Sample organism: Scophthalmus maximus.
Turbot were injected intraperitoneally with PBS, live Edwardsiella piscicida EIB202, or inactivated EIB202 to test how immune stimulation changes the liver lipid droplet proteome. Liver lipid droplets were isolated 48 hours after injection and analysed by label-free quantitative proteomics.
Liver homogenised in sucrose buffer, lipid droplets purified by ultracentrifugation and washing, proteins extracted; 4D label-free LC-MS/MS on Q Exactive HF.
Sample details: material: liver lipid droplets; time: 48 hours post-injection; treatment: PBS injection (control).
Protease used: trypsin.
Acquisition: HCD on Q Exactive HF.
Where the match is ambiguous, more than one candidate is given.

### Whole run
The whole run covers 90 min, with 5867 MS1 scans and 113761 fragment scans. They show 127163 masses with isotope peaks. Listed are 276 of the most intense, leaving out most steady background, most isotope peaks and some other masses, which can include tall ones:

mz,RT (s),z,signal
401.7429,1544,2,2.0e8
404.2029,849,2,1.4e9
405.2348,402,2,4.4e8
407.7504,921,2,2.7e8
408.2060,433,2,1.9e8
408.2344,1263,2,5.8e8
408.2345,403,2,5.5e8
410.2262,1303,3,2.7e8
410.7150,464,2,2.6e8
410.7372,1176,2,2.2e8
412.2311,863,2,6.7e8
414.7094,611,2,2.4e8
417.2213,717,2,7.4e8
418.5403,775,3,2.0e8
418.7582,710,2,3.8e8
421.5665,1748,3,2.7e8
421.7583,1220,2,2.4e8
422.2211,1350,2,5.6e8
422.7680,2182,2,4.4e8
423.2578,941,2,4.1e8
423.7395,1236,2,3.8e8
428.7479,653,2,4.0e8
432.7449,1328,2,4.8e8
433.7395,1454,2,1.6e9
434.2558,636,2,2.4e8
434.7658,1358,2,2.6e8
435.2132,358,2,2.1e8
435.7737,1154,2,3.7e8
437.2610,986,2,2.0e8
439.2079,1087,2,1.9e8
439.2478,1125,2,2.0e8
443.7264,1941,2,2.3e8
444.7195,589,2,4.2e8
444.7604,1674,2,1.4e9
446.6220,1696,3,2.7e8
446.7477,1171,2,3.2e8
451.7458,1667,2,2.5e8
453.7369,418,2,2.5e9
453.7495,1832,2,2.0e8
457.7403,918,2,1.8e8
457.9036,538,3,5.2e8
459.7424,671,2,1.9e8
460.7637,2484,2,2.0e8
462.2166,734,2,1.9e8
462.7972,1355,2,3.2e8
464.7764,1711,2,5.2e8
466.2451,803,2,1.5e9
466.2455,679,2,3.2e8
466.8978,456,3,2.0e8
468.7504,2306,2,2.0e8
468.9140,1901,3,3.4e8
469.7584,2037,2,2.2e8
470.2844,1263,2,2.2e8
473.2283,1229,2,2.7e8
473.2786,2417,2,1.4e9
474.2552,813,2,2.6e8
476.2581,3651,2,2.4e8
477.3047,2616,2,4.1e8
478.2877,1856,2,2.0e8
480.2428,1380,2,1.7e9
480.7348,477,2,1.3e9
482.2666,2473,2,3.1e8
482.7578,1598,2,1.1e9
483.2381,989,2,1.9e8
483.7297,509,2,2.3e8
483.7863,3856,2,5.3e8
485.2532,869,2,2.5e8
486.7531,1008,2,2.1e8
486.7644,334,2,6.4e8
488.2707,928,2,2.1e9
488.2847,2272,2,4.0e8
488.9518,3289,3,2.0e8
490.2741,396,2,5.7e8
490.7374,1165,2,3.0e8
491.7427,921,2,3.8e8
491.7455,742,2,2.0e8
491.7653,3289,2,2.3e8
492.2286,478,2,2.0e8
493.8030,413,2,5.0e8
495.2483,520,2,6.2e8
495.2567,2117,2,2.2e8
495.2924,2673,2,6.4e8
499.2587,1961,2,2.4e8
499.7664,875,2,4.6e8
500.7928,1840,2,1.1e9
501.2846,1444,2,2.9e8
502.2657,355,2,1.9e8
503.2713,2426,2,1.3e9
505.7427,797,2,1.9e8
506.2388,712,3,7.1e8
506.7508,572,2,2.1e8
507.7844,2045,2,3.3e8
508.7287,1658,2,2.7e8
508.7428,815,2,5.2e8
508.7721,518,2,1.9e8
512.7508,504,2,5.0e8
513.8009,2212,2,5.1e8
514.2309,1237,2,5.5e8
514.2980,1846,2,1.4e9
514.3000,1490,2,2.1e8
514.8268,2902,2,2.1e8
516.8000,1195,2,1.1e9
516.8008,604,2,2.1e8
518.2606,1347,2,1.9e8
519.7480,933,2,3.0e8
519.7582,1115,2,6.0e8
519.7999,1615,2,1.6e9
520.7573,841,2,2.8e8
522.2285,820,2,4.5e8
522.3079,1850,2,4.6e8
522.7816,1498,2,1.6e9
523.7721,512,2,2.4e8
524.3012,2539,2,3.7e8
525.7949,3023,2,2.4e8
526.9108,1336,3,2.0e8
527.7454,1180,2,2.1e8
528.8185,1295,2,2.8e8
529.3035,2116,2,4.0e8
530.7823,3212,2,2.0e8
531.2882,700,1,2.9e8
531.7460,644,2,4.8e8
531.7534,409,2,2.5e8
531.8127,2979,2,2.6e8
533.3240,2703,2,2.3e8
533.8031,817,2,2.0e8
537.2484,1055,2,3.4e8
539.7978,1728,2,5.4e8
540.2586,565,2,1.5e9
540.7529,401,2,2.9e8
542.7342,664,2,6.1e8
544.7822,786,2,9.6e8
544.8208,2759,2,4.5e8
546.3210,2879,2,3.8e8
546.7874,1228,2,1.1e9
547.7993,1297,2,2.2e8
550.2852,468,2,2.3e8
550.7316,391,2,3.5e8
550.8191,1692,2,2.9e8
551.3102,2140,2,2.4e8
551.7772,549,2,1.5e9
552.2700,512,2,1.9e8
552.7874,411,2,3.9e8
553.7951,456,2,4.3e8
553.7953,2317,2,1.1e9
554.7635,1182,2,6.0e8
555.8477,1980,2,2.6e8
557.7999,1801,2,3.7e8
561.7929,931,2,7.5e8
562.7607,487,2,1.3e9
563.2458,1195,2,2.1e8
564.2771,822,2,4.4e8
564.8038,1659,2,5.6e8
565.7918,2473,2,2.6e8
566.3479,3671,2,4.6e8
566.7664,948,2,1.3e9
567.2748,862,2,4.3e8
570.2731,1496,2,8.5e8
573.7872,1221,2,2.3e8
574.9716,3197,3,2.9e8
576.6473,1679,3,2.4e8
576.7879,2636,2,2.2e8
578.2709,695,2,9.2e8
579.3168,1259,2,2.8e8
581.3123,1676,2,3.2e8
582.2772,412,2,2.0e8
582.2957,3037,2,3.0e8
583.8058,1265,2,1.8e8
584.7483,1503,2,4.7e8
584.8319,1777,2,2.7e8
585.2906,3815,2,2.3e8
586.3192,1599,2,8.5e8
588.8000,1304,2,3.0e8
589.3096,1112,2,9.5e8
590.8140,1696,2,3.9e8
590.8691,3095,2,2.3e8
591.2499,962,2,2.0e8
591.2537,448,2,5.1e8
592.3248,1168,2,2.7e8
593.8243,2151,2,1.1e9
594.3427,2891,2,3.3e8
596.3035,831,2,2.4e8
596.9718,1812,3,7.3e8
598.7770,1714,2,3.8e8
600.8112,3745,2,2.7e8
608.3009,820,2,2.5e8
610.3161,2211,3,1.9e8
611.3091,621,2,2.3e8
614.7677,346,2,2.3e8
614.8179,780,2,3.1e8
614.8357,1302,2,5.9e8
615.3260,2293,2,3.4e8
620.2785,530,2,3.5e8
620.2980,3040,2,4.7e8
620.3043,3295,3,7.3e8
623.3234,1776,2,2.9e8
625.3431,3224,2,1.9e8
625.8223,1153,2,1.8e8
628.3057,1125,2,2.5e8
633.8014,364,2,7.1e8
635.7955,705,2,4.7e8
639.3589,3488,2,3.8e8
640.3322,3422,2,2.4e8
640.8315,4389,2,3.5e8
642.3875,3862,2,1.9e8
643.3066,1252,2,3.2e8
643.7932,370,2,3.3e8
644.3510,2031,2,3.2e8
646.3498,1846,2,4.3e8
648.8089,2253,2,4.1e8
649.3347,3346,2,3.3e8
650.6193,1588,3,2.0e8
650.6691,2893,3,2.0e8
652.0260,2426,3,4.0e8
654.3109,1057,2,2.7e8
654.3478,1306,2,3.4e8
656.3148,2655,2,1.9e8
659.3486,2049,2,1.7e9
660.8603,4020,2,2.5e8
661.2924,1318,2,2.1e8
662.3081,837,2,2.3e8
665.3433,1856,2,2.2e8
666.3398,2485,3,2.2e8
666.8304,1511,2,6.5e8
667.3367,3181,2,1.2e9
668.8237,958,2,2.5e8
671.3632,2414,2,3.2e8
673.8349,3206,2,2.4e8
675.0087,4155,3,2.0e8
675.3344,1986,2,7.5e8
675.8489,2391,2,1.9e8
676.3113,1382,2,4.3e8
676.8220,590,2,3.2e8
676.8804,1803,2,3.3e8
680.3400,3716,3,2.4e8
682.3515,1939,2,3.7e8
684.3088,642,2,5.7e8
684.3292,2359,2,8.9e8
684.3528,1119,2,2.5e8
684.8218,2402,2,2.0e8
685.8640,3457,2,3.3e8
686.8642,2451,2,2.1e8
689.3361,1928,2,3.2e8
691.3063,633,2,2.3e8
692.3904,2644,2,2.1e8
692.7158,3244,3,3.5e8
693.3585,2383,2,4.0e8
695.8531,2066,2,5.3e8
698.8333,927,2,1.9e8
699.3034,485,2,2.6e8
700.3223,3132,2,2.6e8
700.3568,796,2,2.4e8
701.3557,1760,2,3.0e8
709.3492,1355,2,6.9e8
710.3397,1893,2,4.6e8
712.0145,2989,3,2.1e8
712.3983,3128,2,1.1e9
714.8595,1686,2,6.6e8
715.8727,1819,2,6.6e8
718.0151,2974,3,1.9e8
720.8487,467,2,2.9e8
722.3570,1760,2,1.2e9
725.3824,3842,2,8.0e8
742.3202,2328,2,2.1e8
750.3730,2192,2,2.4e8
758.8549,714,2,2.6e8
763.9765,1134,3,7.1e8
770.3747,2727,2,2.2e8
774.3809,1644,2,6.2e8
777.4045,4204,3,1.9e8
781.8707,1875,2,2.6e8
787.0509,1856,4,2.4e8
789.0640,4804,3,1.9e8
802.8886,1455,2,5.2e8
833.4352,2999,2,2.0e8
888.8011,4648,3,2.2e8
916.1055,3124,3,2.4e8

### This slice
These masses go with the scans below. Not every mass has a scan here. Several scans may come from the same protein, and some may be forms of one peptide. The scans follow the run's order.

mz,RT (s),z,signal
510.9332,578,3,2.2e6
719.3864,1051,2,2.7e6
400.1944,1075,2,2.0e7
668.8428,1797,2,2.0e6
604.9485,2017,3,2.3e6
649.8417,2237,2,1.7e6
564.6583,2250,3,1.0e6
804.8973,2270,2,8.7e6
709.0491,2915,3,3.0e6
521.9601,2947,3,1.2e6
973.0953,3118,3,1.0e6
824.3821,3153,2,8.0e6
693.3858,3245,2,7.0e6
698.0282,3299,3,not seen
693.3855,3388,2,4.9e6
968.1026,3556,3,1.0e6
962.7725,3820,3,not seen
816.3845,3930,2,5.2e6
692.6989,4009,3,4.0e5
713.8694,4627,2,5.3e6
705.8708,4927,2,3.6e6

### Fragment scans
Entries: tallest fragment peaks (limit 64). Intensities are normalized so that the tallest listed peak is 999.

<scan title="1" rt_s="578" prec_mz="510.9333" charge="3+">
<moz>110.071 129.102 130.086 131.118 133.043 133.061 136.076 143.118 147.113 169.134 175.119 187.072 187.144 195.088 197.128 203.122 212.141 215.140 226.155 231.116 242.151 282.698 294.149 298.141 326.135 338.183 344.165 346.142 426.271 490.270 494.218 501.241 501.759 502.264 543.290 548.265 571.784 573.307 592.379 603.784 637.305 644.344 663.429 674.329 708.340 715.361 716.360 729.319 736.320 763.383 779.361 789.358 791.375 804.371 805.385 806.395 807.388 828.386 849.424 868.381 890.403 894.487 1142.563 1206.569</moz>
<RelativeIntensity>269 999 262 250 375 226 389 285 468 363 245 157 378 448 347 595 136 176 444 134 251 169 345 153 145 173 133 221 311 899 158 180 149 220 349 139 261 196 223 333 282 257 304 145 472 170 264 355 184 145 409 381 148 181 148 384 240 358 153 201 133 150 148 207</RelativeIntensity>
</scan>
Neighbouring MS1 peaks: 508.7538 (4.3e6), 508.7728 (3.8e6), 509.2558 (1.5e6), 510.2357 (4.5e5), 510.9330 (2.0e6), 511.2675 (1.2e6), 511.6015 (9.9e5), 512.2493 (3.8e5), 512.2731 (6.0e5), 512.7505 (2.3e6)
Annotated peaks: {"y1-H2O": 129.102, "y1-NH3": 130.086, "immonium C(cam)": 133.043, "y1": 147.113, "a2": 169.134, "b2": 197.128, "VAA internal": 242.151, "y2": 294.149, "M[Oxidation]PV internal": 344.165, "y4-CH4SO": 426.271, "y4": 490.270, "y5-CH4SO": 573.307, "b6": 592.379, "y11^2": 603.784, "y5": 637.305, "y6-CH4SO": 644.344, "b7": 663.429, "y6": 708.340, "y13^2": 716.360, "y7-CH4SO": 804.371, "y7": 868.381, "b9": 894.487, "y11-CH4SO": 1142.563, "y11": 1206.569}
Best hit: VPKPVAAC[Carbamidomethyl]AM[Oxidation]PVM[Oxidation]K
Estimated confidence: 99%
Also possible: none found
Source protein: NADH-ubiquinone oxidoreductase 75 kDa subunit, mitochondrial (SMAX5B_018658, A0A2U9CBK1)

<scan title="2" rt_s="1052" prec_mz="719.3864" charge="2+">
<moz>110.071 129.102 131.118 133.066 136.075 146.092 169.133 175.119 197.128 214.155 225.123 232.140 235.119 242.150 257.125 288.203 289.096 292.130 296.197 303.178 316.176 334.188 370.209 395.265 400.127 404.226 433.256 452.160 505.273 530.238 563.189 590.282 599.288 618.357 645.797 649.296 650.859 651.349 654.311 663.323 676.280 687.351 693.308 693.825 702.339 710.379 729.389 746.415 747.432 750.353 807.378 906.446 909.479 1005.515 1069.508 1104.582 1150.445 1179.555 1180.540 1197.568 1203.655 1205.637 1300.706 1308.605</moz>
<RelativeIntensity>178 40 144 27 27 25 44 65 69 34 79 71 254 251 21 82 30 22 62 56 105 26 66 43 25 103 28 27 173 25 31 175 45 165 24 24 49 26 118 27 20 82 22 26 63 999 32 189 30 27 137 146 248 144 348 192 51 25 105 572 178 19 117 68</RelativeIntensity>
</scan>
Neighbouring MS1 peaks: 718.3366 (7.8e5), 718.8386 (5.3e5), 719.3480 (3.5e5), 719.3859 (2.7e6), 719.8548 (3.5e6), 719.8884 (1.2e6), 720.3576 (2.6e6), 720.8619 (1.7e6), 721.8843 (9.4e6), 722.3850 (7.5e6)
Annotated peaks: {"immonium H": 110.071, "PV-CO internal": 169.133, "y1": 175.119, "PV internal": 197.128, "b2": 235.119, "PVV internal": 296.197, "y2": 303.178, "b3-H2O": 316.176, "b3": 334.188, "PVVV internal": 395.265, "b4": 433.256, "y12^2": 650.859, "y5": 663.323, "p-H2O^2": 710.379, "y6": 750.353, "y7": 807.378, "y8": 906.446, "y9": 1005.515, "y10": 1104.582, "y11": 1203.655, "y12": 1300.706}
Best hit: HPVVVVGSSC[Carbamidomethyl]LQR
Estimated confidence: 99%
Also possible: none found
Source protein: NADH-ubiquinone oxidoreductase 75 kDa subunit, mitochondrial (SMAX5B_018658, A0A2U9CBK1)
Another precursor seems to contribute: LQQC[Carbamidomethyl]YQLTTAGR/2 at m/z 719.85, with y2 232.140, b2 242.150, b3 370.209, y4 404.226, y5 505.273, b4 530.238, y6 618.357, b5 693.308, y7 746.415, y8 909.479, y9 1069.508, y10 1197.568

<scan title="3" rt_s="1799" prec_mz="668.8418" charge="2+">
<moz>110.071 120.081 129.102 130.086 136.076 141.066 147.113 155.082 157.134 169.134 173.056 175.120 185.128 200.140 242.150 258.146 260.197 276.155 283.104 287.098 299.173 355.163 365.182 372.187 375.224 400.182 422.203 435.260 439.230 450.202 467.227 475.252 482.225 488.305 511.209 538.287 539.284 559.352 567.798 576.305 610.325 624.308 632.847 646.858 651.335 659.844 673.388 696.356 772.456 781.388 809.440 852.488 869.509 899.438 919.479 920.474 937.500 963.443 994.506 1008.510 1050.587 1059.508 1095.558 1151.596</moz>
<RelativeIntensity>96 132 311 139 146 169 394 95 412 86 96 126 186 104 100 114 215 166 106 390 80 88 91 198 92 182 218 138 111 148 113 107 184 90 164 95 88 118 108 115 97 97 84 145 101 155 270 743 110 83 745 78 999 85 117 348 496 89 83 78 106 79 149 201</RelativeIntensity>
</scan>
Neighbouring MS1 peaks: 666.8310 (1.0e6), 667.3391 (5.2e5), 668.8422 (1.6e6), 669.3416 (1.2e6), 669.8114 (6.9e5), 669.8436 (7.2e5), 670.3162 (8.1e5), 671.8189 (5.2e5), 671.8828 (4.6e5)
Annotated peaks: {"y1-H2O": 129.102, "y1-NH3": 130.086, "immonium Y": 136.076, "y1": 147.113, "LQ internal": 242.150, "y2-H2O": 258.146, "y2": 276.155, "b3": 287.098, "QIG internal": 299.173, "a4": 372.187, "y3": 375.224, "b4": 400.182, "y4": 538.287, "y6": 696.356, "b8-H2O": 781.388, "y7": 809.440, "y8-NH3": 920.474, "y8": 937.500, "y9": 1050.587}
Best hit: GNDLQIGTYVEK
Estimated confidence: 98%
Also possible: none found
Source protein: NADH-ubiquinone oxidoreductase 75 kDa subunit, mitochondrial (SMAX5B_018658, A0A2U9CBK1)

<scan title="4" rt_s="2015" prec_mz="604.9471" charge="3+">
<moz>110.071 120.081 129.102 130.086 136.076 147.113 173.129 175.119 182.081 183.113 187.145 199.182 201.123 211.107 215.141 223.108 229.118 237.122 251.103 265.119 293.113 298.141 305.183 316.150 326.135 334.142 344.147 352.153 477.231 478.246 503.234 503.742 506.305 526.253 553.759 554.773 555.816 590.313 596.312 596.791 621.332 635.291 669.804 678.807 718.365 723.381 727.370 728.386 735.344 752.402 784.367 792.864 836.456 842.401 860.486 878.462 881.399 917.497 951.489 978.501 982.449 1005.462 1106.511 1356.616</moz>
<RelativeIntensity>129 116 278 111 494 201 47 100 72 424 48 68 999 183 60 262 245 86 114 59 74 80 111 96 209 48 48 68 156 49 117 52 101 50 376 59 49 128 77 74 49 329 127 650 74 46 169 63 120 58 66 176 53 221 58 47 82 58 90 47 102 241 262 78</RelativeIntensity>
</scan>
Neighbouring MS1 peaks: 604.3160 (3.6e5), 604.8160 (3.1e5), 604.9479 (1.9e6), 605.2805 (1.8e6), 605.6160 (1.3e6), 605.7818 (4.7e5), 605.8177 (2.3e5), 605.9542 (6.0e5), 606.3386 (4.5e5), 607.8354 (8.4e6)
Annotated peaks: {"immonium H": 110.071, "y1-H2O": 129.102, "y1-NH3": 130.086, "immonium Y": 136.076, "y1": 147.113, "a2": 201.123, "b2-H2O": 211.107, "SY-CO internal": 223.108, "b2": 229.118, "YT-CO internal": 237.122, "SY internal": 251.103, "YT internal": 265.119, "y3": 305.183, "a3": 316.150, "b3-H2O": 326.135, "SYT-H2O internal": 334.142, "b3": 344.147, "SYT internal": 352.153, "y5": 477.231, "y9^2": 503.234, "b5-H2O": 526.253, "y10^2": 553.759, "y6": 590.313, "y11^2": 635.291, "y12-H2O^2": 669.804, "y12^2": 678.807, "y7": 727.370, "y13^2": 735.344, "y14^2": 792.864, "y8": 842.401, "y9": 1005.462, "y10": 1106.511, "y12": 1356.616}
Best hit: EVDLSYTYDHLGDSAK
Estimated confidence: 99%
Also possible: none found
Source protein: NADH-ubiquinone oxidoreductase 75 kDa subunit, mitochondrial (SMAX5B_018658, A0A2U9CBK1)

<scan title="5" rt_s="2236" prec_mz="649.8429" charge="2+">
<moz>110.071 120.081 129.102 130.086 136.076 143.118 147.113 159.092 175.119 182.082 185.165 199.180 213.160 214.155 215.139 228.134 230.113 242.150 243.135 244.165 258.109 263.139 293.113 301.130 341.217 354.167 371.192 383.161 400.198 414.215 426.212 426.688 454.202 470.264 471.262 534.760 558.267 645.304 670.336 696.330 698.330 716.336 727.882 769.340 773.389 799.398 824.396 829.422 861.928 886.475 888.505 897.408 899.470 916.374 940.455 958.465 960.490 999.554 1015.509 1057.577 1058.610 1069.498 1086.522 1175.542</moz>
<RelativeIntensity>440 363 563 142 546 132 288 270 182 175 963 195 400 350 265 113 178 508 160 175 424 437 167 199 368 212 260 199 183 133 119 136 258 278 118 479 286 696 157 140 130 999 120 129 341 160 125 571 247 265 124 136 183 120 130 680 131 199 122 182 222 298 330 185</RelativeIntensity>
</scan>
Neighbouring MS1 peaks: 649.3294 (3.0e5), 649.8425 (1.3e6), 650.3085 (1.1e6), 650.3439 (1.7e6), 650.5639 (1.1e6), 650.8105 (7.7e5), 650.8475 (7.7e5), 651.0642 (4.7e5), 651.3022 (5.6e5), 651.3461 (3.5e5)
Annotated peaks: {"immonium H": 110.071, "immonium F": 120.081, "a2": 185.165, "b2": 213.160, "LQ-CO internal": 214.155, "EI-CO internal": 215.139, "QE-CO internal": 230.113, "LQ internal": 242.150, "EI internal": 243.135, "QE internal": 258.109, "y2": 263.139, "b3": 341.217, "LQE internal": 371.192, "y3": 400.198, "b4": 470.264, "y10-H2O^2": 534.760, "y5": 558.267, "y6": 645.304, "y7-H2O": 698.330, "y7": 716.336, "y8": 829.422, "y9-H2O": 940.455, "y9": 958.465, "y10-NH3": 1069.498, "y10": 1086.522}
Best hit: VLQEIASGTHPF
Estimated confidence: 99%
Also possible: none found
Source protein: NADH-ubiquinone oxidoreductase 75 kDa subunit, mitochondrial (SMAX5B_018658, A0A2U9CBK1)

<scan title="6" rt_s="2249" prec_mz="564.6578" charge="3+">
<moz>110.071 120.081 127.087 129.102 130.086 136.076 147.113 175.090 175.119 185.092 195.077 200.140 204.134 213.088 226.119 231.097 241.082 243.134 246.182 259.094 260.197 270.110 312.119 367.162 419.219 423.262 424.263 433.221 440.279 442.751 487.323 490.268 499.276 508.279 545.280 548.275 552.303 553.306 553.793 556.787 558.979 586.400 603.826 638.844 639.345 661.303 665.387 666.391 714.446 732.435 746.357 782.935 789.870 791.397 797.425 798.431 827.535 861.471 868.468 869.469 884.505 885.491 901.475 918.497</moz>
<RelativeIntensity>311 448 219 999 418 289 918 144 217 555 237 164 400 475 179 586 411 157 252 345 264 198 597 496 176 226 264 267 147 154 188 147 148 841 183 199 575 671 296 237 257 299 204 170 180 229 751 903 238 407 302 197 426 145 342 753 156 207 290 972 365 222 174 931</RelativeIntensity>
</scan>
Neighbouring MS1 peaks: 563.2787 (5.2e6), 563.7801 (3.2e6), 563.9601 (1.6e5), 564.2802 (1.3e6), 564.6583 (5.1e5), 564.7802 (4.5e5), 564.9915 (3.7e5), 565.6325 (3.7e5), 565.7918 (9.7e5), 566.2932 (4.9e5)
Annotated peaks: {"immonium H": 110.071, "y1-H2O": 129.102, "y1-NH3": 130.086, "y1": 147.113, "y2": 204.134, "b7^2": 433.221, "y5": 487.323, "b9-NH3^2": 545.280, "b9^2": 553.793, "p-NH3^3": 558.979, "y6": 586.400, "b11^2": 638.844, "b11^2 M+1": 639.345, "y7": 714.446, "y8": 827.535}
Best hit: KGWLHNELQVALVGK
Estimated confidence: 99%
Also possible: none found
Source protein: NADH-ubiquinone oxidoreductase 75 kDa subunit, mitochondrial (SMAX5B_018658, A0A2U9CBK1)

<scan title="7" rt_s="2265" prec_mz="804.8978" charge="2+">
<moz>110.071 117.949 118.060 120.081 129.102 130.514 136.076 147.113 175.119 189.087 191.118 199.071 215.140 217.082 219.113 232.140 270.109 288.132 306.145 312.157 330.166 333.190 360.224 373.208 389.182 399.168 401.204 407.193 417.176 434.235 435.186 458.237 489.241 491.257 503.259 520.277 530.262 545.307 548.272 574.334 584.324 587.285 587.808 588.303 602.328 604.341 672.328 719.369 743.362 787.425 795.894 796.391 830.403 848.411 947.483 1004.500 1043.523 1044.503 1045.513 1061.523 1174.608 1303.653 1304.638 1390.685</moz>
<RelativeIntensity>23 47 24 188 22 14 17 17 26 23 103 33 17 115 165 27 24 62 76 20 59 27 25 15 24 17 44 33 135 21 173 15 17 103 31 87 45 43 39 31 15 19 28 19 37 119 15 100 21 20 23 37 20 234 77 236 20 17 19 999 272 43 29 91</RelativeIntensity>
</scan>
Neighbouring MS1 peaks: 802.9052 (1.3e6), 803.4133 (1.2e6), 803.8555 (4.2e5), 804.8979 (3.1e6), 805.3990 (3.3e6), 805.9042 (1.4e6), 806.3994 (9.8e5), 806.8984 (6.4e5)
Annotated peaks: {"immonium F": 120.081, "y1": 175.119, "SE-CO internal": 189.087, "a2": 191.118, "SE-H2O internal": 199.071, "SE internal": 217.082, "b2": 219.113, "y2": 232.140, "b3-H2O": 288.132, "b3": 306.145, "SEI-H2O internal": 312.157, "SEI internal": 330.166, "y3": 333.190, "LGTT internal": 373.208, "ASEI internal": 401.204, "a4": 407.193, "b4-H2O": 417.176, "y4": 434.235, "b4": 435.186, "y5": 491.257, "a5": 520.277, "b5-H2O": 530.262, "b5": 548.272, "b6-H2O": 587.285, "y12^2": 587.808, "y6": 604.341, "y7": 719.369, "p-H2O^2": 795.894, "p-NH3^2": 796.391, "y8-H2O": 830.403, "y8": 848.411, "y9": 947.483, "y10": 1004.500, "y11-NH3": 1044.503, "y11-NH3 M+1": 1045.513, "y11": 1061.523, "y12": 1174.608, "y13": 1303.653, "y14": 1390.685}
Best hit: FASEIGGVEDLGTTGR
Estimated confidence: 99%
Also possible: none found
Source protein: NADH-ubiquinone oxidoreductase 75 kDa subunit, mitochondrial (SMAX5B_018658, A0A2U9CBK1)

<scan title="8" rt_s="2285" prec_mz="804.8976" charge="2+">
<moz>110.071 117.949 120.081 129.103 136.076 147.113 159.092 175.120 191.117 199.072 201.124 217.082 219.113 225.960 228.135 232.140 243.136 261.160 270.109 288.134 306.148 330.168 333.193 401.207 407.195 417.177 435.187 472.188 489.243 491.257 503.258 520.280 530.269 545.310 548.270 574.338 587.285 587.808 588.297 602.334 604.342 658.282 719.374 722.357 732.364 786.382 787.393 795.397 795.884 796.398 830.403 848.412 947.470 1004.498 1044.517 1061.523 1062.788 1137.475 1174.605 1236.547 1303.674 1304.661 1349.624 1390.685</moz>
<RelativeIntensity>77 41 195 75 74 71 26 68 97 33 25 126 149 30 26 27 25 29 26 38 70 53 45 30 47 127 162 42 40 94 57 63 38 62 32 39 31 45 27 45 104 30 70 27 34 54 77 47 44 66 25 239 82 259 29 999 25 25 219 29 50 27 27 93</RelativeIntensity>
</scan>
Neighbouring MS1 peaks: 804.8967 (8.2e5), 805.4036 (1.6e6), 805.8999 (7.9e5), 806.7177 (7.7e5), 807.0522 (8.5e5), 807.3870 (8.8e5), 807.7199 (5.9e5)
The same precursor as scan 7 and at about the same time. Recurring here: scan 7's y7, y8, y9, y10, y11, y12, y12^2 and y14.
Annotated peaks: {"immonium F": 120.081, "y1": 175.120, "a2": 191.117, "SE-H2O internal": 199.072, "SE internal": 217.082, "b2": 219.113, "IGG internal": 228.135, "y2": 232.140, "EI internal": 243.136, "b3-H2O": 288.134, "b3": 306.148, "SEI internal": 330.168, "y3": 333.193, "a4": 407.195, "b4-H2O": 417.177, "b4": 435.187, "y5": 491.257, "a5": 520.280, "b5-H2O": 530.269, "b5": 548.270, "b6-H2O": 587.285, "y12^2": 587.808, "y6": 604.342, "y7": 719.374, "y15-H2O^2": 722.357, "p-H2O^2": 795.884, "p-NH3^2": 796.398, "y8-H2O": 830.403, "y8": 848.412, "y9": 947.470, "y10": 1004.498, "y11": 1061.523, "y12": 1174.605, "y14": 1390.685}
Best hit: FASEIGGVEDLGTTGR
Estimated confidence: 99%
Also possible: none found
Source protein: NADH-ubiquinone oxidoreductase 75 kDa subunit, mitochondrial (SMAX5B_018658, A0A2U9CBK1)

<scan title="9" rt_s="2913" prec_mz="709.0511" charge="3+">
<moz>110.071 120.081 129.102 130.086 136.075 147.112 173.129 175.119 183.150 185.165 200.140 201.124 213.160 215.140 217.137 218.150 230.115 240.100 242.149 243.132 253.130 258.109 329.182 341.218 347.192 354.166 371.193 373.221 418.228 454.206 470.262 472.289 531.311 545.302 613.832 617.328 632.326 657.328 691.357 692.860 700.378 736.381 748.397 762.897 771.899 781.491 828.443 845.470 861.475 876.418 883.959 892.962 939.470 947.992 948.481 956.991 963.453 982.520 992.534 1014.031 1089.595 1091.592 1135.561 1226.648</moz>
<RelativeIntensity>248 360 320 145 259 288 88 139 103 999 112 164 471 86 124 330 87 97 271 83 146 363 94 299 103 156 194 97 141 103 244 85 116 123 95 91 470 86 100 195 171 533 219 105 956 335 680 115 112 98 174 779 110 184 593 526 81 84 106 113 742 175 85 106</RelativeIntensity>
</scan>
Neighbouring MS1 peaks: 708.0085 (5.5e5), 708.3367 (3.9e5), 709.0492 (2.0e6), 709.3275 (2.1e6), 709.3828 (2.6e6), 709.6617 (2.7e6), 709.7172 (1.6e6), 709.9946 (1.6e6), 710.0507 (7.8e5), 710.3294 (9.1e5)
Compared with scan 5, the neutral mass is about 826.46 Da heavier. Shared peaks include that scan's b2, b3 and b4. Shifted by that mass: that scan's y2 to 1089.595 (y10 here), y3 to 1226.648 (y11 here).
Annotated peaks: {"immonium H": 110.071, "immonium F": 120.081, "y1-H2O": 129.102, "y1-NH3": 130.086, "y1": 147.112, "a2": 185.165, "y2-H2O": 200.140, "y2-NH3": 201.124, "b2": 213.160, "EI-CO internal": 215.140, "y2": 218.150, "QE-CO internal": 230.115, "QE-H2O internal": 240.100, "LQ internal": 242.149, "EI internal": 243.132, "QE internal": 258.109, "y3-H2O": 329.182, "b3": 341.218, "y3": 347.192, "LQE internal": 371.193, "y4": 418.228, "b4": 470.262, "y5": 531.311, "y10^2": 545.302, "y11^2": 613.832, "b12-NH3^2": 632.326, "y13^2": 692.860, "y14^2": 736.381, "y15-H2O^2": 762.897, "y15^2": 771.899, "y16^2": 828.443, "y8": 845.470, "y17-H2O^2": 883.959, "y17^2": 892.962, "y18-H2O^2": 947.992, "y18-NH3^2": 948.481, "y18^2": 956.991, "y9": 992.534, "y10": 1089.595, "y11": 1226.648}
Best hit: VLQEIASGTHPFSQVLAEAK
Estimated confidence: 99%
Also possible: none found
Source protein: NADH-ubiquinone oxidoreductase 75 kDa subunit, mitochondrial (SMAX5B_018658, A0A2U9CBK1)

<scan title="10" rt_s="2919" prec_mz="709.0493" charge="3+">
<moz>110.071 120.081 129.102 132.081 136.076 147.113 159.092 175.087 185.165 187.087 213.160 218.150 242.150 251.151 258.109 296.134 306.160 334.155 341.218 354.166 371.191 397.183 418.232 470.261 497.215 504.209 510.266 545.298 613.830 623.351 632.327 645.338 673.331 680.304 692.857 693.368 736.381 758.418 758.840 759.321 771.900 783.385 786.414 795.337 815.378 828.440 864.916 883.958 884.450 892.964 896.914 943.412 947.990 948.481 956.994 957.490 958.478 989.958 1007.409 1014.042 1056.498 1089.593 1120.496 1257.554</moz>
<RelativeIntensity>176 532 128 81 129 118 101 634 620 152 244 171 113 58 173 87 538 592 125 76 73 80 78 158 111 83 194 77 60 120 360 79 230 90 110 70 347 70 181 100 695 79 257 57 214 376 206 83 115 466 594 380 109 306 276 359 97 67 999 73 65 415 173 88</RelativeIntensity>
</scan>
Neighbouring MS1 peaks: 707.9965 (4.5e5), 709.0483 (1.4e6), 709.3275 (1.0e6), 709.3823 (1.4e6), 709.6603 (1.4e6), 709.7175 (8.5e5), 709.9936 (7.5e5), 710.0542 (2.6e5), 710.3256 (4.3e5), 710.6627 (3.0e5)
The same precursor as scan 9 and at about the same time. The peaks in common include scan 9's y10, y10^2, y11^2, y14^2, y15^2, y16^2, y17^2 and y18^2.
Annotated peaks: {"immonium H": 110.071, "immonium F": 120.081, "y1-H2O": 129.102, "y1": 147.113, "a2": 185.165, "b2": 213.160, "y2": 218.150, "LQ internal": 242.150, "QE internal": 258.109, "GTH internal": 296.134, "b3": 341.218, "LQE internal": 371.191, "y4": 418.232, "b4": 470.261, "b10-NH3^2": 510.266, "y10^2": 545.298, "y11^2": 613.830, "b12-NH3^2": 632.327, "y14^2": 736.381, "y15^2": 771.900, "y16^2": 828.440, "y17-H2O^2": 883.958, "y17-NH3^2": 884.450, "y17^2": 892.964, "y18-H2O^2": 947.990, "y18-NH3^2": 948.481, "y18^2": 956.994, "y18^2 M+1": 957.490, "y10": 1089.593}
Best hit: VLQEIASGTHPFSQVLAEAK
Estimated confidence: 99%
Also possible: none found
Source protein: NADH-ubiquinone oxidoreductase 75 kDa subunit, mitochondrial (SMAX5B_018658, A0A2U9CBK1)
Another precursor seems to contribute: FWYLTSAHIPDDAM[Oxidation]EGTR/3 at m/z 709.33, with b2 334.155, b3 497.215, y6 680.304, y9 1007.409, y10 1120.496, y11 1257.554

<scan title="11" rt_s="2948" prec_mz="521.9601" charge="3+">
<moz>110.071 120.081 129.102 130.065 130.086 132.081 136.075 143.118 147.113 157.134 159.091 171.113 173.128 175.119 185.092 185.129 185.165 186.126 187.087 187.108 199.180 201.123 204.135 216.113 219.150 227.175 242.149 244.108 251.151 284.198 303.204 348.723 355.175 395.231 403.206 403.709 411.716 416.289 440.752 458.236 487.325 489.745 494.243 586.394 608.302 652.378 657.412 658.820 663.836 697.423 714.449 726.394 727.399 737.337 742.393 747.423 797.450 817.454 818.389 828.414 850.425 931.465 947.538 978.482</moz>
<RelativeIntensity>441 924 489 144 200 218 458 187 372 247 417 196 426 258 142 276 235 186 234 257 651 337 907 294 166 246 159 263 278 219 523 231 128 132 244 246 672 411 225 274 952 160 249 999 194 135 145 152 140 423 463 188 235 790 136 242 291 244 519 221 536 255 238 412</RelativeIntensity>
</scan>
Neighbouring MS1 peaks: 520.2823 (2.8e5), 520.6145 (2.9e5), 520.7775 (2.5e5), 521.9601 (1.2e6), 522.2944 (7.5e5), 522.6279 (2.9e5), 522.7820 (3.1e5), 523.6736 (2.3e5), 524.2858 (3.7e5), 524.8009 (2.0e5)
Relative to scan 6, the neutral mass is about 128.09 Da lighter. Recurring here: that scan's y1, y2, y5, y6 and y7. Moved by the same mass, divided by the ion's charge: scan 6's b9^2 to 489.745 (b8^2 here).
Annotated peaks: {"immonium H": 110.071, "y1-H2O": 129.102, "y1-NH3": 130.086, "VA-CO internal": 143.118, "y1": 147.113, "AL-CO internal": 157.134, "immonium W": 159.091, "VA internal": 171.113, "AL internal": 185.129, "y2-H2O": 186.126, "y2-NH3": 187.108, "y2": 204.135, "a2": 216.113, "LQ internal": 242.149, "b2": 244.108, "LH internal": 251.151, "VAL internal": 284.198, "y3": 303.204, "y4": 416.289, "y5": 487.325, "b8^2": 489.745, "y6": 586.394, "b5": 608.302, "y12-NH3^2": 652.378, "y7-NH3": 697.423, "y7": 714.449, "b6": 737.337, "b7": 850.425, "b8": 978.482}
Best hit: GWLHNELQVALVGK
Estimated confidence: 99%
Also possible: none found
Source protein: NADH-ubiquinone oxidoreductase 75 kDa subunit, mitochondrial (SMAX5B_018658, A0A2U9CBK1)

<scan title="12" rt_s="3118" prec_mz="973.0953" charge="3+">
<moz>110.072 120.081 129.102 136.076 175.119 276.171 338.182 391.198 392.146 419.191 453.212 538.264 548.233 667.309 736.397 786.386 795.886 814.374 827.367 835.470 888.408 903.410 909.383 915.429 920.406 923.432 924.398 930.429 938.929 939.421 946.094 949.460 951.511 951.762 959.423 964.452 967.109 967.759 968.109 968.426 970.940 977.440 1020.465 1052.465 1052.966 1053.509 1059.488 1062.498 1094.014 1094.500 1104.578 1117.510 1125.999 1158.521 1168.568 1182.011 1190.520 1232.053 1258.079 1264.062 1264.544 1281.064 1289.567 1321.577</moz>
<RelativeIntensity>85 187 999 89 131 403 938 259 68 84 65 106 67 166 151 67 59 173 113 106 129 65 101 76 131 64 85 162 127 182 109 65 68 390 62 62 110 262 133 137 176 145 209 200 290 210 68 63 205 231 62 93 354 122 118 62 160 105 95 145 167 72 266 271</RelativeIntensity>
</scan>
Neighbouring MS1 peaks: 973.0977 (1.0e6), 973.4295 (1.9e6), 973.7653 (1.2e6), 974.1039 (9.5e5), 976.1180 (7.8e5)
Annotated peaks: {"immonium H": 110.072, "immonium F": 120.081, "immonium Y": 136.076, "y1": 175.119, "b2": 276.171, "y2": 338.182, "b3": 391.198, "DFE internal": 392.146, "y3": 453.212, "b4": 538.264, "b5": 667.309, "y6": 736.397, "a6": 786.386, "b6": 814.374, "y14^2": 827.367, "y7": 835.470, "y16-CH4SO^2": 888.408, "y16^2": 920.406, "y17-CH4SO^2": 938.929, "p-CH4SO^3": 951.762, "b7-H2O": 959.423, "p-H2O^3": 967.109, "y17^2": 970.940, "b7": 977.440, "y18-CH4SO^2": 1020.465, "y18^2": 1052.465, "y18^2 M+1": 1052.966, "b9-H2O": 1117.510, "y19^2": 1125.999, "y20-CH4SO^2": 1158.521, "y10": 1168.568, "y20-NH3^2": 1182.011, "y20^2": 1190.520, "y21-CH4SO^2": 1232.053, "y21^2": 1264.062, "b10": 1264.544, "y22-CH4SO^2": 1289.567, "y22^2": 1321.577}
Best hit: FKDFEFYTGESM[Oxidation]NHDAM[Oxidation]VGLLDYR
Estimated confidence: 99%
Also possible: none found
Source protein: Translationally-controlled tumor protein homolog (tpt1, Q202I6)

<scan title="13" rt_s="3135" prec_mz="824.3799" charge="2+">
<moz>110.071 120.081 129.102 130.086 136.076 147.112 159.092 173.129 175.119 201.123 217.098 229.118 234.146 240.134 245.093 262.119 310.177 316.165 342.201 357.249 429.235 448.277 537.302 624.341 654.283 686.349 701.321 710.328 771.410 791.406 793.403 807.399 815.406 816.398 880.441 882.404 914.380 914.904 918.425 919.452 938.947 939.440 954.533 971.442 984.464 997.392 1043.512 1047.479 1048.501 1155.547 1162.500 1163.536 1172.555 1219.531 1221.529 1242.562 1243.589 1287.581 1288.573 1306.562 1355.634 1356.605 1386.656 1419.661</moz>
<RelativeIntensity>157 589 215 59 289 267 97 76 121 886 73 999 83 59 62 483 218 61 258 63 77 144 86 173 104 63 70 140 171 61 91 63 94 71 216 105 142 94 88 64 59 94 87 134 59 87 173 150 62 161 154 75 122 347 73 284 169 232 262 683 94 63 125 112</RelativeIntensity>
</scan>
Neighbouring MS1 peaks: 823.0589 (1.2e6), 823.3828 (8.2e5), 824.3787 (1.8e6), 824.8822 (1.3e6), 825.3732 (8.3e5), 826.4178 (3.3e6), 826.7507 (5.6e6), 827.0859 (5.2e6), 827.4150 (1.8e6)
Annotated peaks: {"immonium F": 120.081, "y1-H2O": 129.102, "y1-NH3": 130.086, "immonium Y": 136.076, "y1": 147.112, "a2": 201.123, "b2": 229.118, "y2": 310.177, "b3": 342.201, "b4": 429.235, "y4": 537.302, "y5": 624.341, "y12-H2O^2": 701.321, "y12^2": 710.328, "y6": 771.410, "y7": 918.425, "y8": 1047.479, "y9": 1162.500, "y10": 1219.531, "y11-CH4SO": 1242.562, "y11": 1306.562, "y12": 1419.661}
Best hit: DLLSGDEM[Oxidation]FSNIYK
Estimated confidence: 99%
Also possible: none found
Source protein: Translationally-controlled tumor protein homolog (tpt1, Q202I6)

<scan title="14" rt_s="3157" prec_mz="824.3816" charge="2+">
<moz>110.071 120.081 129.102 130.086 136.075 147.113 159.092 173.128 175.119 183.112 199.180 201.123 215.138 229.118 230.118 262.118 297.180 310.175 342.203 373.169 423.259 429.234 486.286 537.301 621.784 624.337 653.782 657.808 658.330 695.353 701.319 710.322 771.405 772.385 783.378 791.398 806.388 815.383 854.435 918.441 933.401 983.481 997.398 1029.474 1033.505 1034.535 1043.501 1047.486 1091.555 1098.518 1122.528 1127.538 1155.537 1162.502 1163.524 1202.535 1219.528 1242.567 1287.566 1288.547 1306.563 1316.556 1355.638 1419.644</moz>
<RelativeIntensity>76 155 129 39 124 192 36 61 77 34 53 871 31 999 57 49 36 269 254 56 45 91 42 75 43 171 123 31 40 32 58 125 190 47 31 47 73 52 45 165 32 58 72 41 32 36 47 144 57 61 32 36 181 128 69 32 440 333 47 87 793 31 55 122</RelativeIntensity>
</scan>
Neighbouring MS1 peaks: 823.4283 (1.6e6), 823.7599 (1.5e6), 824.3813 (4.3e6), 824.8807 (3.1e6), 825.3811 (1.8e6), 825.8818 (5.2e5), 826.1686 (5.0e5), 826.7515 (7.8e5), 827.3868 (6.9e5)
Same precursor as scan 13 and at about the same time. The peaks in common include that scan's y6, y7, y8, y9, y10, y11, y12 and y12^2.
Annotated peaks: {"immonium F": 120.081, "y1-H2O": 129.102, "y1-NH3": 130.086, "immonium Y": 136.075, "y1": 147.113, "a2": 201.123, "b2": 229.118, "y2": 310.175, "b3": 342.203, "LSGD internal": 373.169, "y3": 423.259, "b4": 429.234, "y4": 537.301, "y11-CH4SO^2": 621.784, "y5": 624.337, "y11^2": 653.782, "y12-H2O^2": 701.319, "y12^2": 710.322, "y6": 771.405, "p-H2O^2": 815.383, "y7-CH4SO": 854.435, "y7": 918.441, "y8-CH4SO": 983.481, "y8-H2O": 1029.474, "y8": 1047.486, "y10-CH4SO": 1155.537, "y9": 1162.502, "y10": 1219.528, "y11-CH4SO": 1242.567, "y11-H2O": 1288.547, "y11": 1306.563, "y12-CH4SO": 1355.638, "y12": 1419.644}
Best hit: DLLSGDEM[Oxidation]FSNIYK
Estimated confidence: 99%
Also possible: none found
Source protein: Translationally-controlled tumor protein homolog (tpt1, Q202I6)

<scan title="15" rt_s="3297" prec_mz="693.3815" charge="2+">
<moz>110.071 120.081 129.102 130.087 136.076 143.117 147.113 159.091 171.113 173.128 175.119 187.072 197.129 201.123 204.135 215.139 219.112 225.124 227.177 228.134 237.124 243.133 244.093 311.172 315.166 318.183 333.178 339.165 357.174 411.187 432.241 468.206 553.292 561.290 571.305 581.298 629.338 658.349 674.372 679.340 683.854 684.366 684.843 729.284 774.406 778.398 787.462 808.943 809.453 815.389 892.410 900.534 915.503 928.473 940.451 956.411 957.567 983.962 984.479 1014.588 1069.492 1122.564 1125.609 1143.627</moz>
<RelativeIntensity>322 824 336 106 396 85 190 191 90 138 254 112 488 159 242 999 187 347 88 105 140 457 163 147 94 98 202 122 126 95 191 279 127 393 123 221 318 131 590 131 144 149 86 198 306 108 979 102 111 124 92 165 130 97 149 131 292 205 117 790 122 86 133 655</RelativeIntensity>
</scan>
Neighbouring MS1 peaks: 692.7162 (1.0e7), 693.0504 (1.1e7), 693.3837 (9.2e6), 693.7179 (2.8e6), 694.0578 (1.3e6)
Annotated peaks: {"y1-H2O": 129.102, "y1-NH3": 130.087, "GI-CO internal": 143.117, "y1": 147.113, "GI internal": 171.113, "EG internal": 187.072, "y2": 204.135, "a2": 215.139, "b2-H2O": 225.124, "IL internal": 227.177, "GGI internal": 228.134, "b2": 243.133, "EGG internal": 244.093, "y3-H2O": 315.166, "y3": 333.178, "LEGG internal": 357.174, "b4-H2O": 411.187, "y4": 432.241, "b5-H2O": 468.206, "y5": 561.290, "b6-H2O": 581.298, "y6": 674.372, "p-H2O^2": 684.366, "y7": 787.462, "y8": 900.534, "y9": 957.567, "y10": 1014.588, "y11-H2O": 1125.609, "y11": 1143.627}
Best hit: ELEGGILLEVEGK
Estimated confidence: 99%
Also possible: none found
Source protein: Translationally-controlled tumor protein homolog (tpt1, Q202I6)

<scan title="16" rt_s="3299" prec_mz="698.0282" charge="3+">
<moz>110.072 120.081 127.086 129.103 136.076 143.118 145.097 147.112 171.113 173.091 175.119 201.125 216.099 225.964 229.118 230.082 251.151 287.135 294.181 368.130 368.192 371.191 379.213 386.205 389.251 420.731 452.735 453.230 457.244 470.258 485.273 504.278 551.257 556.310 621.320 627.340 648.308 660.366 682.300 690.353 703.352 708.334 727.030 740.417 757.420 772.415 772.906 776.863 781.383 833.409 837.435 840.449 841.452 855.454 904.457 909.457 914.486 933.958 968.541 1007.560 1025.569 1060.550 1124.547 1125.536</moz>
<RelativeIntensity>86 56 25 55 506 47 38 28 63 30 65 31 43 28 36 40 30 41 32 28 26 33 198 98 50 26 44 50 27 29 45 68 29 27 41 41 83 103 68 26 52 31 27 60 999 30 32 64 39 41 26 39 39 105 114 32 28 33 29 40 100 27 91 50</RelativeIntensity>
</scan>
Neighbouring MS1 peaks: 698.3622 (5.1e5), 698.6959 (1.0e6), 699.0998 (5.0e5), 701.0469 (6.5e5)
Annotated peaks: {"immonium Y": 136.076, "a2": 143.118, "b2": 171.113, "y1": 175.119, "LD-CO internal": 201.125, "SQ internal": 216.099, "LD internal": 229.118, "ASQ internal": 287.135, "GYM[Oxidation] internal": 368.130, "b4-H2O": 368.192, "AALD internal": 371.191, "y7^2": 379.213, "b4": 386.205, "y3": 389.251, "y8-CH4SO^2": 420.731, "y8^2": 452.735, "b5": 485.273, "y4": 504.278, "b6": 556.310, "b7": 627.340, "y6": 660.366, "y7": 757.420, "b9-H2O": 837.435, "b9": 855.454, "y8": 904.457, "y17-NH3^2": 909.457, "b10": 968.541, "b11-H2O": 1007.560, "b11": 1025.569, "y10-CH4SO": 1060.550, "y10": 1124.547}
Best hit: VASQVAALDLGYM[Oxidation]PGVDTIR
Estimated confidence: 99%
Also possible: none found
Source protein: NADH-ubiquinone oxidoreductase 75 kDa subunit, mitochondrial (SMAX5B_018658, A0A2U9CBK1)

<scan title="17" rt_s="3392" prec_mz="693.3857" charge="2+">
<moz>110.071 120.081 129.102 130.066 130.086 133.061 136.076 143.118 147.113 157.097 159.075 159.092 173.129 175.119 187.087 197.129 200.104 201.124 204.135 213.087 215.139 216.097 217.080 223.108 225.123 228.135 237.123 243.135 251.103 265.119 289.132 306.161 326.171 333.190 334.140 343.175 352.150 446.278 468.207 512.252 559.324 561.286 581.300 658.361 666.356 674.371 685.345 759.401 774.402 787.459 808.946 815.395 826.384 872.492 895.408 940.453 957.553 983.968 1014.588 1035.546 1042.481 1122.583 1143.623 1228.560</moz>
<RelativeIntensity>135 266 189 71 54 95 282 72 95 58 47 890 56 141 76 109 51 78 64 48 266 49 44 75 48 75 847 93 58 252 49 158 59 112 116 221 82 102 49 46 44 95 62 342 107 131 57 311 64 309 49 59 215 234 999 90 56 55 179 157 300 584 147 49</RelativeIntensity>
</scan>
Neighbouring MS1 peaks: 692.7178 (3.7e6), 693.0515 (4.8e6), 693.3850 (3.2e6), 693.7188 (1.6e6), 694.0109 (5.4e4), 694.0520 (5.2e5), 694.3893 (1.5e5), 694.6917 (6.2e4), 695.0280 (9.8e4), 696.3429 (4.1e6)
The same precursor as scan 15, but 2 min later. Recurring here: that scan's y1, y2, y5, y6, y7, y9, y10 and y11.
Annotated peaks: {"y1-H2O": 129.102, "y1-NH3": 130.086, "y1": 147.113, "y2": 204.135, "a2": 215.139, "b2-H2O": 225.123, "b2": 243.135, "b5-H2O": 468.207, "y5": 561.286, "b6-H2O": 581.300, "y6": 674.371, "y7": 787.459, "y9": 957.553, "y10": 1014.588, "y11": 1143.623}
Best hit: ELEGGILLEVEGK
Estimated confidence: 90%
Also possible: none found
Source protein: Translationally-controlled tumor protein homolog (tpt1, Q202I6)
Another precursor seems to contribute: TYSYLTPDLWK/2 at m/z 693.85, with b2 265.119, y2 333.190, b3 352.150, y3 446.278, y5 658.361, y6 759.401, y7 872.492, y8 1035.546, y9 1122.583

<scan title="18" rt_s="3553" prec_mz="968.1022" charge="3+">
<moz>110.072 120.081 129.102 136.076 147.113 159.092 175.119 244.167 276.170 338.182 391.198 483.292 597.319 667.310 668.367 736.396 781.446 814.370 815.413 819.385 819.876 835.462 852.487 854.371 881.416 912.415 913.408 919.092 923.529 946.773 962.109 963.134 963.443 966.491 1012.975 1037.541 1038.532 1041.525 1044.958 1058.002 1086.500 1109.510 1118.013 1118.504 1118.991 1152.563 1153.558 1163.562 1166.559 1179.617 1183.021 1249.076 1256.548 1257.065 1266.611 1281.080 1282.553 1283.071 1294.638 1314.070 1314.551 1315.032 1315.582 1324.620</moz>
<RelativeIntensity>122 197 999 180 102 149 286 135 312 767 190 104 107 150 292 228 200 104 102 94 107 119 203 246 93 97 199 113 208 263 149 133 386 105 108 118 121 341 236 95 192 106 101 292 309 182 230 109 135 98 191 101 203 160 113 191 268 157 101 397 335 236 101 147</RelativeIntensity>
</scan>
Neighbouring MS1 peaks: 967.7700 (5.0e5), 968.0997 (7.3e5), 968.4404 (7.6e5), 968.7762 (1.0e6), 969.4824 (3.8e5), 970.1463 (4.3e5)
Annotated peaks: {"immonium H": 110.072, "immonium F": 120.081, "immonium Y": 136.076, "y1": 175.119, "b2": 276.170, "y2": 338.182, "b3": 391.198, "b5": 667.310, "y6": 736.396, "b6": 814.370, "y14^2": 819.385, "y7": 835.462, "y16^2": 912.415, "p-NH3^3": 962.109, "y8": 966.491, "y9": 1037.541, "y19^2": 1118.013, "b9-NH3": 1118.504, "y10": 1152.563, "y10 M+1": 1153.558, "b22^2": 1282.553}
Best hit: FKDFEFYTGESM[Oxidation]NHDAMVGLLDYR via the M+1 peak
Estimated confidence: 60%
Also possible: FKDFEFYTGESM[Oxidation]N[Deamidated]HDAMVGLLDYR, probability 40%
Deamidation and a 13C precursor both add about 1 Da.
Source protein: Translationally-controlled tumor protein homolog (tpt1, Q202I6)

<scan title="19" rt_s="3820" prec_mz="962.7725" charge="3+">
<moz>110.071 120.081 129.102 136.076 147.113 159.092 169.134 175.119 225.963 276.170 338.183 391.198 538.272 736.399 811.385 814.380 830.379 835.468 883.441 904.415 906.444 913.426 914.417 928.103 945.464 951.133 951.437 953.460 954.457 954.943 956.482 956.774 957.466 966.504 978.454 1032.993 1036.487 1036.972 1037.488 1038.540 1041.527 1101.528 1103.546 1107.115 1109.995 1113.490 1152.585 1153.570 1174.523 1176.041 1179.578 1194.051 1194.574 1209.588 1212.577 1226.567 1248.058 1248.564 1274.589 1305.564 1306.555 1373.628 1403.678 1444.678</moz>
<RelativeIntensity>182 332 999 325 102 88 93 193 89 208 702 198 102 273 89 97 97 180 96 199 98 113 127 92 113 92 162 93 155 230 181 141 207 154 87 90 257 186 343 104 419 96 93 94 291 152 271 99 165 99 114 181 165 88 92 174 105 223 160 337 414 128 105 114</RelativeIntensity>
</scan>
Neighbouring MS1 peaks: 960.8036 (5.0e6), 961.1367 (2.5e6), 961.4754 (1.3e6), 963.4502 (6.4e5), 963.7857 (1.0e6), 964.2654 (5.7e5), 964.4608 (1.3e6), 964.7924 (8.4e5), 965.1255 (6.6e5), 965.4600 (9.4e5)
Annotated peaks: {"immonium H": 110.071, "immonium F": 120.081, "immonium Y": 136.076, "y1": 175.119, "b2": 276.170, "y2": 338.183, "b3": 391.198, "b4": 538.272, "y6": 736.399, "y14^2": 811.385, "b6": 814.380, "y7": 835.468, "y16^2": 904.415, "y17^2": 954.943, "p-NH3^3": 956.774, "y8": 966.504, "y19^2": 1109.995, "y10": 1152.585, "y20^2": 1174.523, "y21^2": 1248.058, "y21^2 M+1": 1248.564, "y22^2": 1305.564, "y12": 1403.678}
Best hit: FKDFEFYTGESMNHDAMVGLLDYR via the M+1 peak
Estimated confidence: 99%
Also possible: none found
Source protein: Translationally-controlled tumor protein homolog (tpt1, Q202I6)

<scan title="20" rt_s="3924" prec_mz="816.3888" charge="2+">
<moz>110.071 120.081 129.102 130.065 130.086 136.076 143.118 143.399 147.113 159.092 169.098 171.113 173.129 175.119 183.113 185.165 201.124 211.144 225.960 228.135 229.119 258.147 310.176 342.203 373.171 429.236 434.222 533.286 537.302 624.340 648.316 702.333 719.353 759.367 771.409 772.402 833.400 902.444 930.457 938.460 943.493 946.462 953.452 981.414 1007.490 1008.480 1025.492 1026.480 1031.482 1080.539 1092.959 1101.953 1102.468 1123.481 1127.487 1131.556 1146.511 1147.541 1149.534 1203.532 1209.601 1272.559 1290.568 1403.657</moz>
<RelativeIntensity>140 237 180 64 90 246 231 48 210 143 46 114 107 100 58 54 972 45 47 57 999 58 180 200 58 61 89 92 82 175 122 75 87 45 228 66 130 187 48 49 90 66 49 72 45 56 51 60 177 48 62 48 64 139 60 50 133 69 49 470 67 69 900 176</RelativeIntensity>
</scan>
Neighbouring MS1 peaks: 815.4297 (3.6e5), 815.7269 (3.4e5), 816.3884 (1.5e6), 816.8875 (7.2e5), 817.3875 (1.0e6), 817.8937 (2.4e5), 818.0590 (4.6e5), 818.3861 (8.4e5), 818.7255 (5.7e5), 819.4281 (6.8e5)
Compared with scan 13, this peptide measures about 15.98 Da lighter. Shared peaks include scan 13's b2, b3, b4, y1, y2, y4, y5 and y6. Shifted by that mass: that scan's y7 to 902.444, y8 to 1031.482, y9 to 1146.511, y10 to 1203.532, y11 to 1290.568.
Annotated peaks: {"immonium F": 120.081, "y1-H2O": 129.102, "y1-NH3": 130.086, "immonium Y": 136.076, "y1": 147.113, "a2": 201.124, "NI internal": 228.135, "b2": 229.119, "LSG internal": 258.147, "y2": 310.176, "b3": 342.203, "LSGD internal": 373.171, "b4": 429.236, "y4": 537.302, "y5": 624.340, "y12^2": 702.333, "y6": 771.409, "y7": 902.444, "y8": 1031.482, "y9": 1146.511, "y10": 1203.532, "y11-H2O": 1272.559, "y11": 1290.568, "y12": 1403.657}
Best hit: DLLSGDEMFSNIYK
Estimated confidence: 99%
Also possible: none found
Source protein: Translationally-controlled tumor protein homolog (tpt1, Q202I6)

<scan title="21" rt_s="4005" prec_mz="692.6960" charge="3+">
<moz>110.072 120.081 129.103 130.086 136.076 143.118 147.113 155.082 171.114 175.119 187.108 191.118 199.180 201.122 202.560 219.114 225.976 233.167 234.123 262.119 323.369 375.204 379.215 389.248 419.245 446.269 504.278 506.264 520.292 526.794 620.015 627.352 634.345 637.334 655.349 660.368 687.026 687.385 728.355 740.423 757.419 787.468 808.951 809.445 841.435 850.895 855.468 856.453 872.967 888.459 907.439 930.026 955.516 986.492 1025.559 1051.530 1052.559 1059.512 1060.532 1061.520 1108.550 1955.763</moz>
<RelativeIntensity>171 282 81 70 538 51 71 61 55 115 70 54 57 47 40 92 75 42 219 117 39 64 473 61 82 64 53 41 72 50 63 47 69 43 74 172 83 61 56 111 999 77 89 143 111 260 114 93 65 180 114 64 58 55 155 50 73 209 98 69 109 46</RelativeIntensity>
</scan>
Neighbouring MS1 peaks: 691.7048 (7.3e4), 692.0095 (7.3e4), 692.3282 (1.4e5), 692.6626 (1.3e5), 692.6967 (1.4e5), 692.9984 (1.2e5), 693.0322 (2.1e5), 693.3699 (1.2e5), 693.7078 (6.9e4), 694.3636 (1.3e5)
Relative to scan 16, this peptide measures about 16.00 Da lighter. The peaks in common include that scan's b9, b11, y1, y3, y4, y6, y7 and y7^2. Shifted by that mass: that scan's y8 to 888.459, y10 to 1108.550.
Annotated peaks: {"immonium Y": 136.076, "a2": 143.118, "PG internal": 155.082, "b2": 171.114, "y1": 175.119, "y7^2": 379.215, "y3": 389.248, "y4": 504.278, "b7": 627.352, "y6": 660.368, "p-NH3^3": 687.026, "b8": 740.423, "y7": 757.419, "b9": 855.468, "y8": 888.459, "b11": 1025.559, "y9": 1051.530, "y10": 1108.550}
Best hit: VASQVAALDLGYMPGVDTIR
Estimated confidence: 99%
Also possible: none found
Source protein: NADH-ubiquinone oxidoreductase 75 kDa subunit, mitochondrial (SMAX5B_018658, A0A2U9CBK1)

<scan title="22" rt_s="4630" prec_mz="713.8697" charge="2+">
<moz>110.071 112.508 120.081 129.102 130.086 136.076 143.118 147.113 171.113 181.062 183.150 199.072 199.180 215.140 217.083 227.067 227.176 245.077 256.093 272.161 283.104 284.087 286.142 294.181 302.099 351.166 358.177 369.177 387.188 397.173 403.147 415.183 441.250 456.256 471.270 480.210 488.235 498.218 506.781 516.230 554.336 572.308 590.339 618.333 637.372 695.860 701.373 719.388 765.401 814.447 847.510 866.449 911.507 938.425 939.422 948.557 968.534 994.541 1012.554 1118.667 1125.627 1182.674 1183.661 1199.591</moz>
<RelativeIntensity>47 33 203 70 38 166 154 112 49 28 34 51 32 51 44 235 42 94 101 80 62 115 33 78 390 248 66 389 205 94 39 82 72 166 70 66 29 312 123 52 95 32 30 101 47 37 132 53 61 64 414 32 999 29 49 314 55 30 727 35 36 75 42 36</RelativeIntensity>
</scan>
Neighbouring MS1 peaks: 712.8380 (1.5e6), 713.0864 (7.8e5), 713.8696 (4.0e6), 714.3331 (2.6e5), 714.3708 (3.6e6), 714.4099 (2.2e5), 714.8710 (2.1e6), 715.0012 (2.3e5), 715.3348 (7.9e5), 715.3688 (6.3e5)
Annotated peaks: {"immonium F": 120.081, "y1-H2O": 129.102, "y1-NH3": 130.086, "GI-CO internal": 143.118, "y1": 147.113, "GI internal": 171.113, "IT internal": 215.140, "a2": 217.083, "b2-H2O": 227.067, "b2": 245.077, "GIT internal": 272.161, "b3-H2O": 284.087, "DGI internal": 286.142, "y2": 294.181, "b3": 302.099, "PIM[Oxidation] internal": 358.177, "a4": 387.188, "b4-H2O": 397.173, "b4": 415.183, "y3": 441.250, "y7^2": 456.256, "a5": 488.235, "b5-H2O": 498.218, "y8^2": 506.781, "b5": 516.230, "y4": 554.336, "PIM[Oxidation]LF internal": 618.333, "y5-CH4SO": 637.372, "y5": 701.373, "PIM[Oxidation]LFF internal": 765.401, "y6": 814.447, "y7-CH4SO": 847.510, "y7": 911.507, "y8-CH4SO": 948.557, "y8-H2O": 994.541, "y8": 1012.554, "y10-CH4SO": 1118.667}
Best hit: EDGITPIM[Oxidation]LFFK
Estimated confidence: 99%
Also possible: none found
Source protein: Translationally-controlled tumor protein homolog (tpt1, Q202I6)

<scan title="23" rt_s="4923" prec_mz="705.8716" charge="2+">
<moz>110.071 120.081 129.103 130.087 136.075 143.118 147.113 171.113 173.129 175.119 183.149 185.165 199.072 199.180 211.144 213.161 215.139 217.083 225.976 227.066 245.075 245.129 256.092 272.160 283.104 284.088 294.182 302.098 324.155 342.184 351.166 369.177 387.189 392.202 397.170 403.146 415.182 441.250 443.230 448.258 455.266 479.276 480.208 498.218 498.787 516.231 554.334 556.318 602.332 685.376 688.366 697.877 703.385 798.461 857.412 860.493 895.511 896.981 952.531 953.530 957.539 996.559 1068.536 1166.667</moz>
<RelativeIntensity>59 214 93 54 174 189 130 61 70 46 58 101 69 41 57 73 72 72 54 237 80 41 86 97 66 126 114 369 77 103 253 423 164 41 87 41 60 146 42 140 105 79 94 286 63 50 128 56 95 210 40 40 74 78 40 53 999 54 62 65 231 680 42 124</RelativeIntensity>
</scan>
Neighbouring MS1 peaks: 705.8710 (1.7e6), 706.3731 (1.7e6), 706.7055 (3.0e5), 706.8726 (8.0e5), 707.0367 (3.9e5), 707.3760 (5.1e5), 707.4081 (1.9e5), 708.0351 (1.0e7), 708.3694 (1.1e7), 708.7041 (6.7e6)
Relative to scan 22, this peptide measures about 16.00 Da lighter. Recurring here: scan 22's b2, b3, b4, b5, y1, y2, y3 and y4. Shifted by that mass, divided by the ion's charge: scan 22's y5 to 685.376, y6 to 798.461, y7 to 895.511, y7^2 to 448.258, y8 to 996.559.
Annotated peaks: {"immonium F": 120.081, "y1-H2O": 129.103, "y1-NH3": 130.087, "GI-CO internal": 143.118, "y1": 147.113, "GI internal": 171.113, "PI-CO internal": 183.149, "PI internal": 211.144, "IT internal": 215.139, "a2": 217.083, "b2-H2O": 227.066, "b2": 245.075, "GIT internal": 272.160, "b3-H2O": 284.088, "y2": 294.182, "b3": 302.098, "PIM internal": 342.184, "a4": 387.189, "MLF internal": 392.202, "b4-H2O": 397.170, "b4": 415.182, "y3": 441.250, "TPIM internal": 443.230, "y7^2": 448.258, "PIML internal": 455.266, "b5-H2O": 498.218, "y8^2": 498.787, "b5": 516.231, "y4": 554.334, "y5": 685.376, "y6": 798.461, "b8": 857.412, "y7": 895.511, "y8": 996.559, "y10": 1166.667}
Best hit: EDGITPIMLFFK
Estimated confidence: 99%
Also possible: none found
Source protein: Translationally-controlled tumor protein homolog (tpt1, Q202I6)

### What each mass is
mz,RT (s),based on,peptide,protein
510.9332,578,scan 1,VPKPVAAC[Carbamidomethyl]AM[Oxidation]PVM[Oxidation]K,"NADH-ubiquinone oxidoreductase 75 kDa subunit, mitochondrial (A0A2U9CBK1)"
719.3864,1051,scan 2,HPVVVVGSSC[Carbamidomethyl]LQR,"NADH-ubiquinone oxidoreductase 75 kDa subunit, mitochondrial (A0A2U9CBK1)"
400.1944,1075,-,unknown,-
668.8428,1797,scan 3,GNDLQIGTYVEK,"NADH-ubiquinone oxidoreductase 75 kDa subunit, mitochondrial (A0A2U9CBK1)"
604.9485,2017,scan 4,EVDLSYTYDHLGDSAK,"NADH-ubiquinone oxidoreductase 75 kDa subunit, mitochondrial (A0A2U9CBK1)"
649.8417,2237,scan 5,VLQEIASGTHPF,"NADH-ubiquinone oxidoreductase 75 kDa subunit, mitochondrial (A0A2U9CBK1)"
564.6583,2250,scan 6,KGWLHNELQVALVGK,"NADH-ubiquinone oxidoreductase 75 kDa subunit, mitochondrial (A0A2U9CBK1)"
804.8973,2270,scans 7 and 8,FASEIGGVEDLGTTGR,"NADH-ubiquinone oxidoreductase 75 kDa subunit, mitochondrial (A0A2U9CBK1)"
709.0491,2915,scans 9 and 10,VLQEIASGTHPFSQVLAEAK,"NADH-ubiquinone oxidoreductase 75 kDa subunit, mitochondrial (A0A2U9CBK1)"
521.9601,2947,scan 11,GWLHNELQVALVGK,"NADH-ubiquinone oxidoreductase 75 kDa subunit, mitochondrial (A0A2U9CBK1)"
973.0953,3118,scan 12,FKDFEFYTGESM[Oxidation]NHDAM[Oxidation]VGLLDYR,tpt1
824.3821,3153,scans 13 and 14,DLLSGDEM[Oxidation]FSNIYK,tpt1
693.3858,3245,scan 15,ELEGGILLEVEGK,tpt1
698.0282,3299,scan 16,VASQVAALDLGYM[Oxidation]PGVDTIR,"NADH-ubiquinone oxidoreductase 75 kDa subunit, mitochondrial (A0A2U9CBK1)"
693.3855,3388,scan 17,ELEGGILLEVEGK,tpt1
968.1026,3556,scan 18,FKDFEFYTGESM[Oxidation]NHDAMVGLLDYR via the M+1 peak (uncertain),tpt1
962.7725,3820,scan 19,FKDFEFYTGESMNHDAMVGLLDYR via the M+1 peak,tpt1
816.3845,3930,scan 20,DLLSGDEMFSNIYK,tpt1
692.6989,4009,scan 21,VASQVAALDLGYMPGVDTIR,"NADH-ubiquinone oxidoreductase 75 kDa subunit, mitochondrial (A0A2U9CBK1)"
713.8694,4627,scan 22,EDGITPIM[Oxidation]LFFK,tpt1
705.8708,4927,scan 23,EDGITPIMLFFK,tpt1

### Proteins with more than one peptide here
- Scans 1, 2, 3, 4, 5, 6, 7, 8, 9, 10, 11, 16 and 21: 10 peptides of NADH-ubiquinone oxidoreductase 75 kDa subunit, mitochondrial (SMAX5B_018658, A0A2U9CBK1). These scans cover residues 44-57, 144-171, 379-442 and 478-497 of its 686 residues.
- Scans 12, 13, 14, 15, 17, 18, 19, 20, 22 and 23: 4 peptides of Translationally-controlled tumor protein homolog (tpt1, Q202I6). These scans cover residues 6-19, 22-34 and 127-162 of its 170 residues.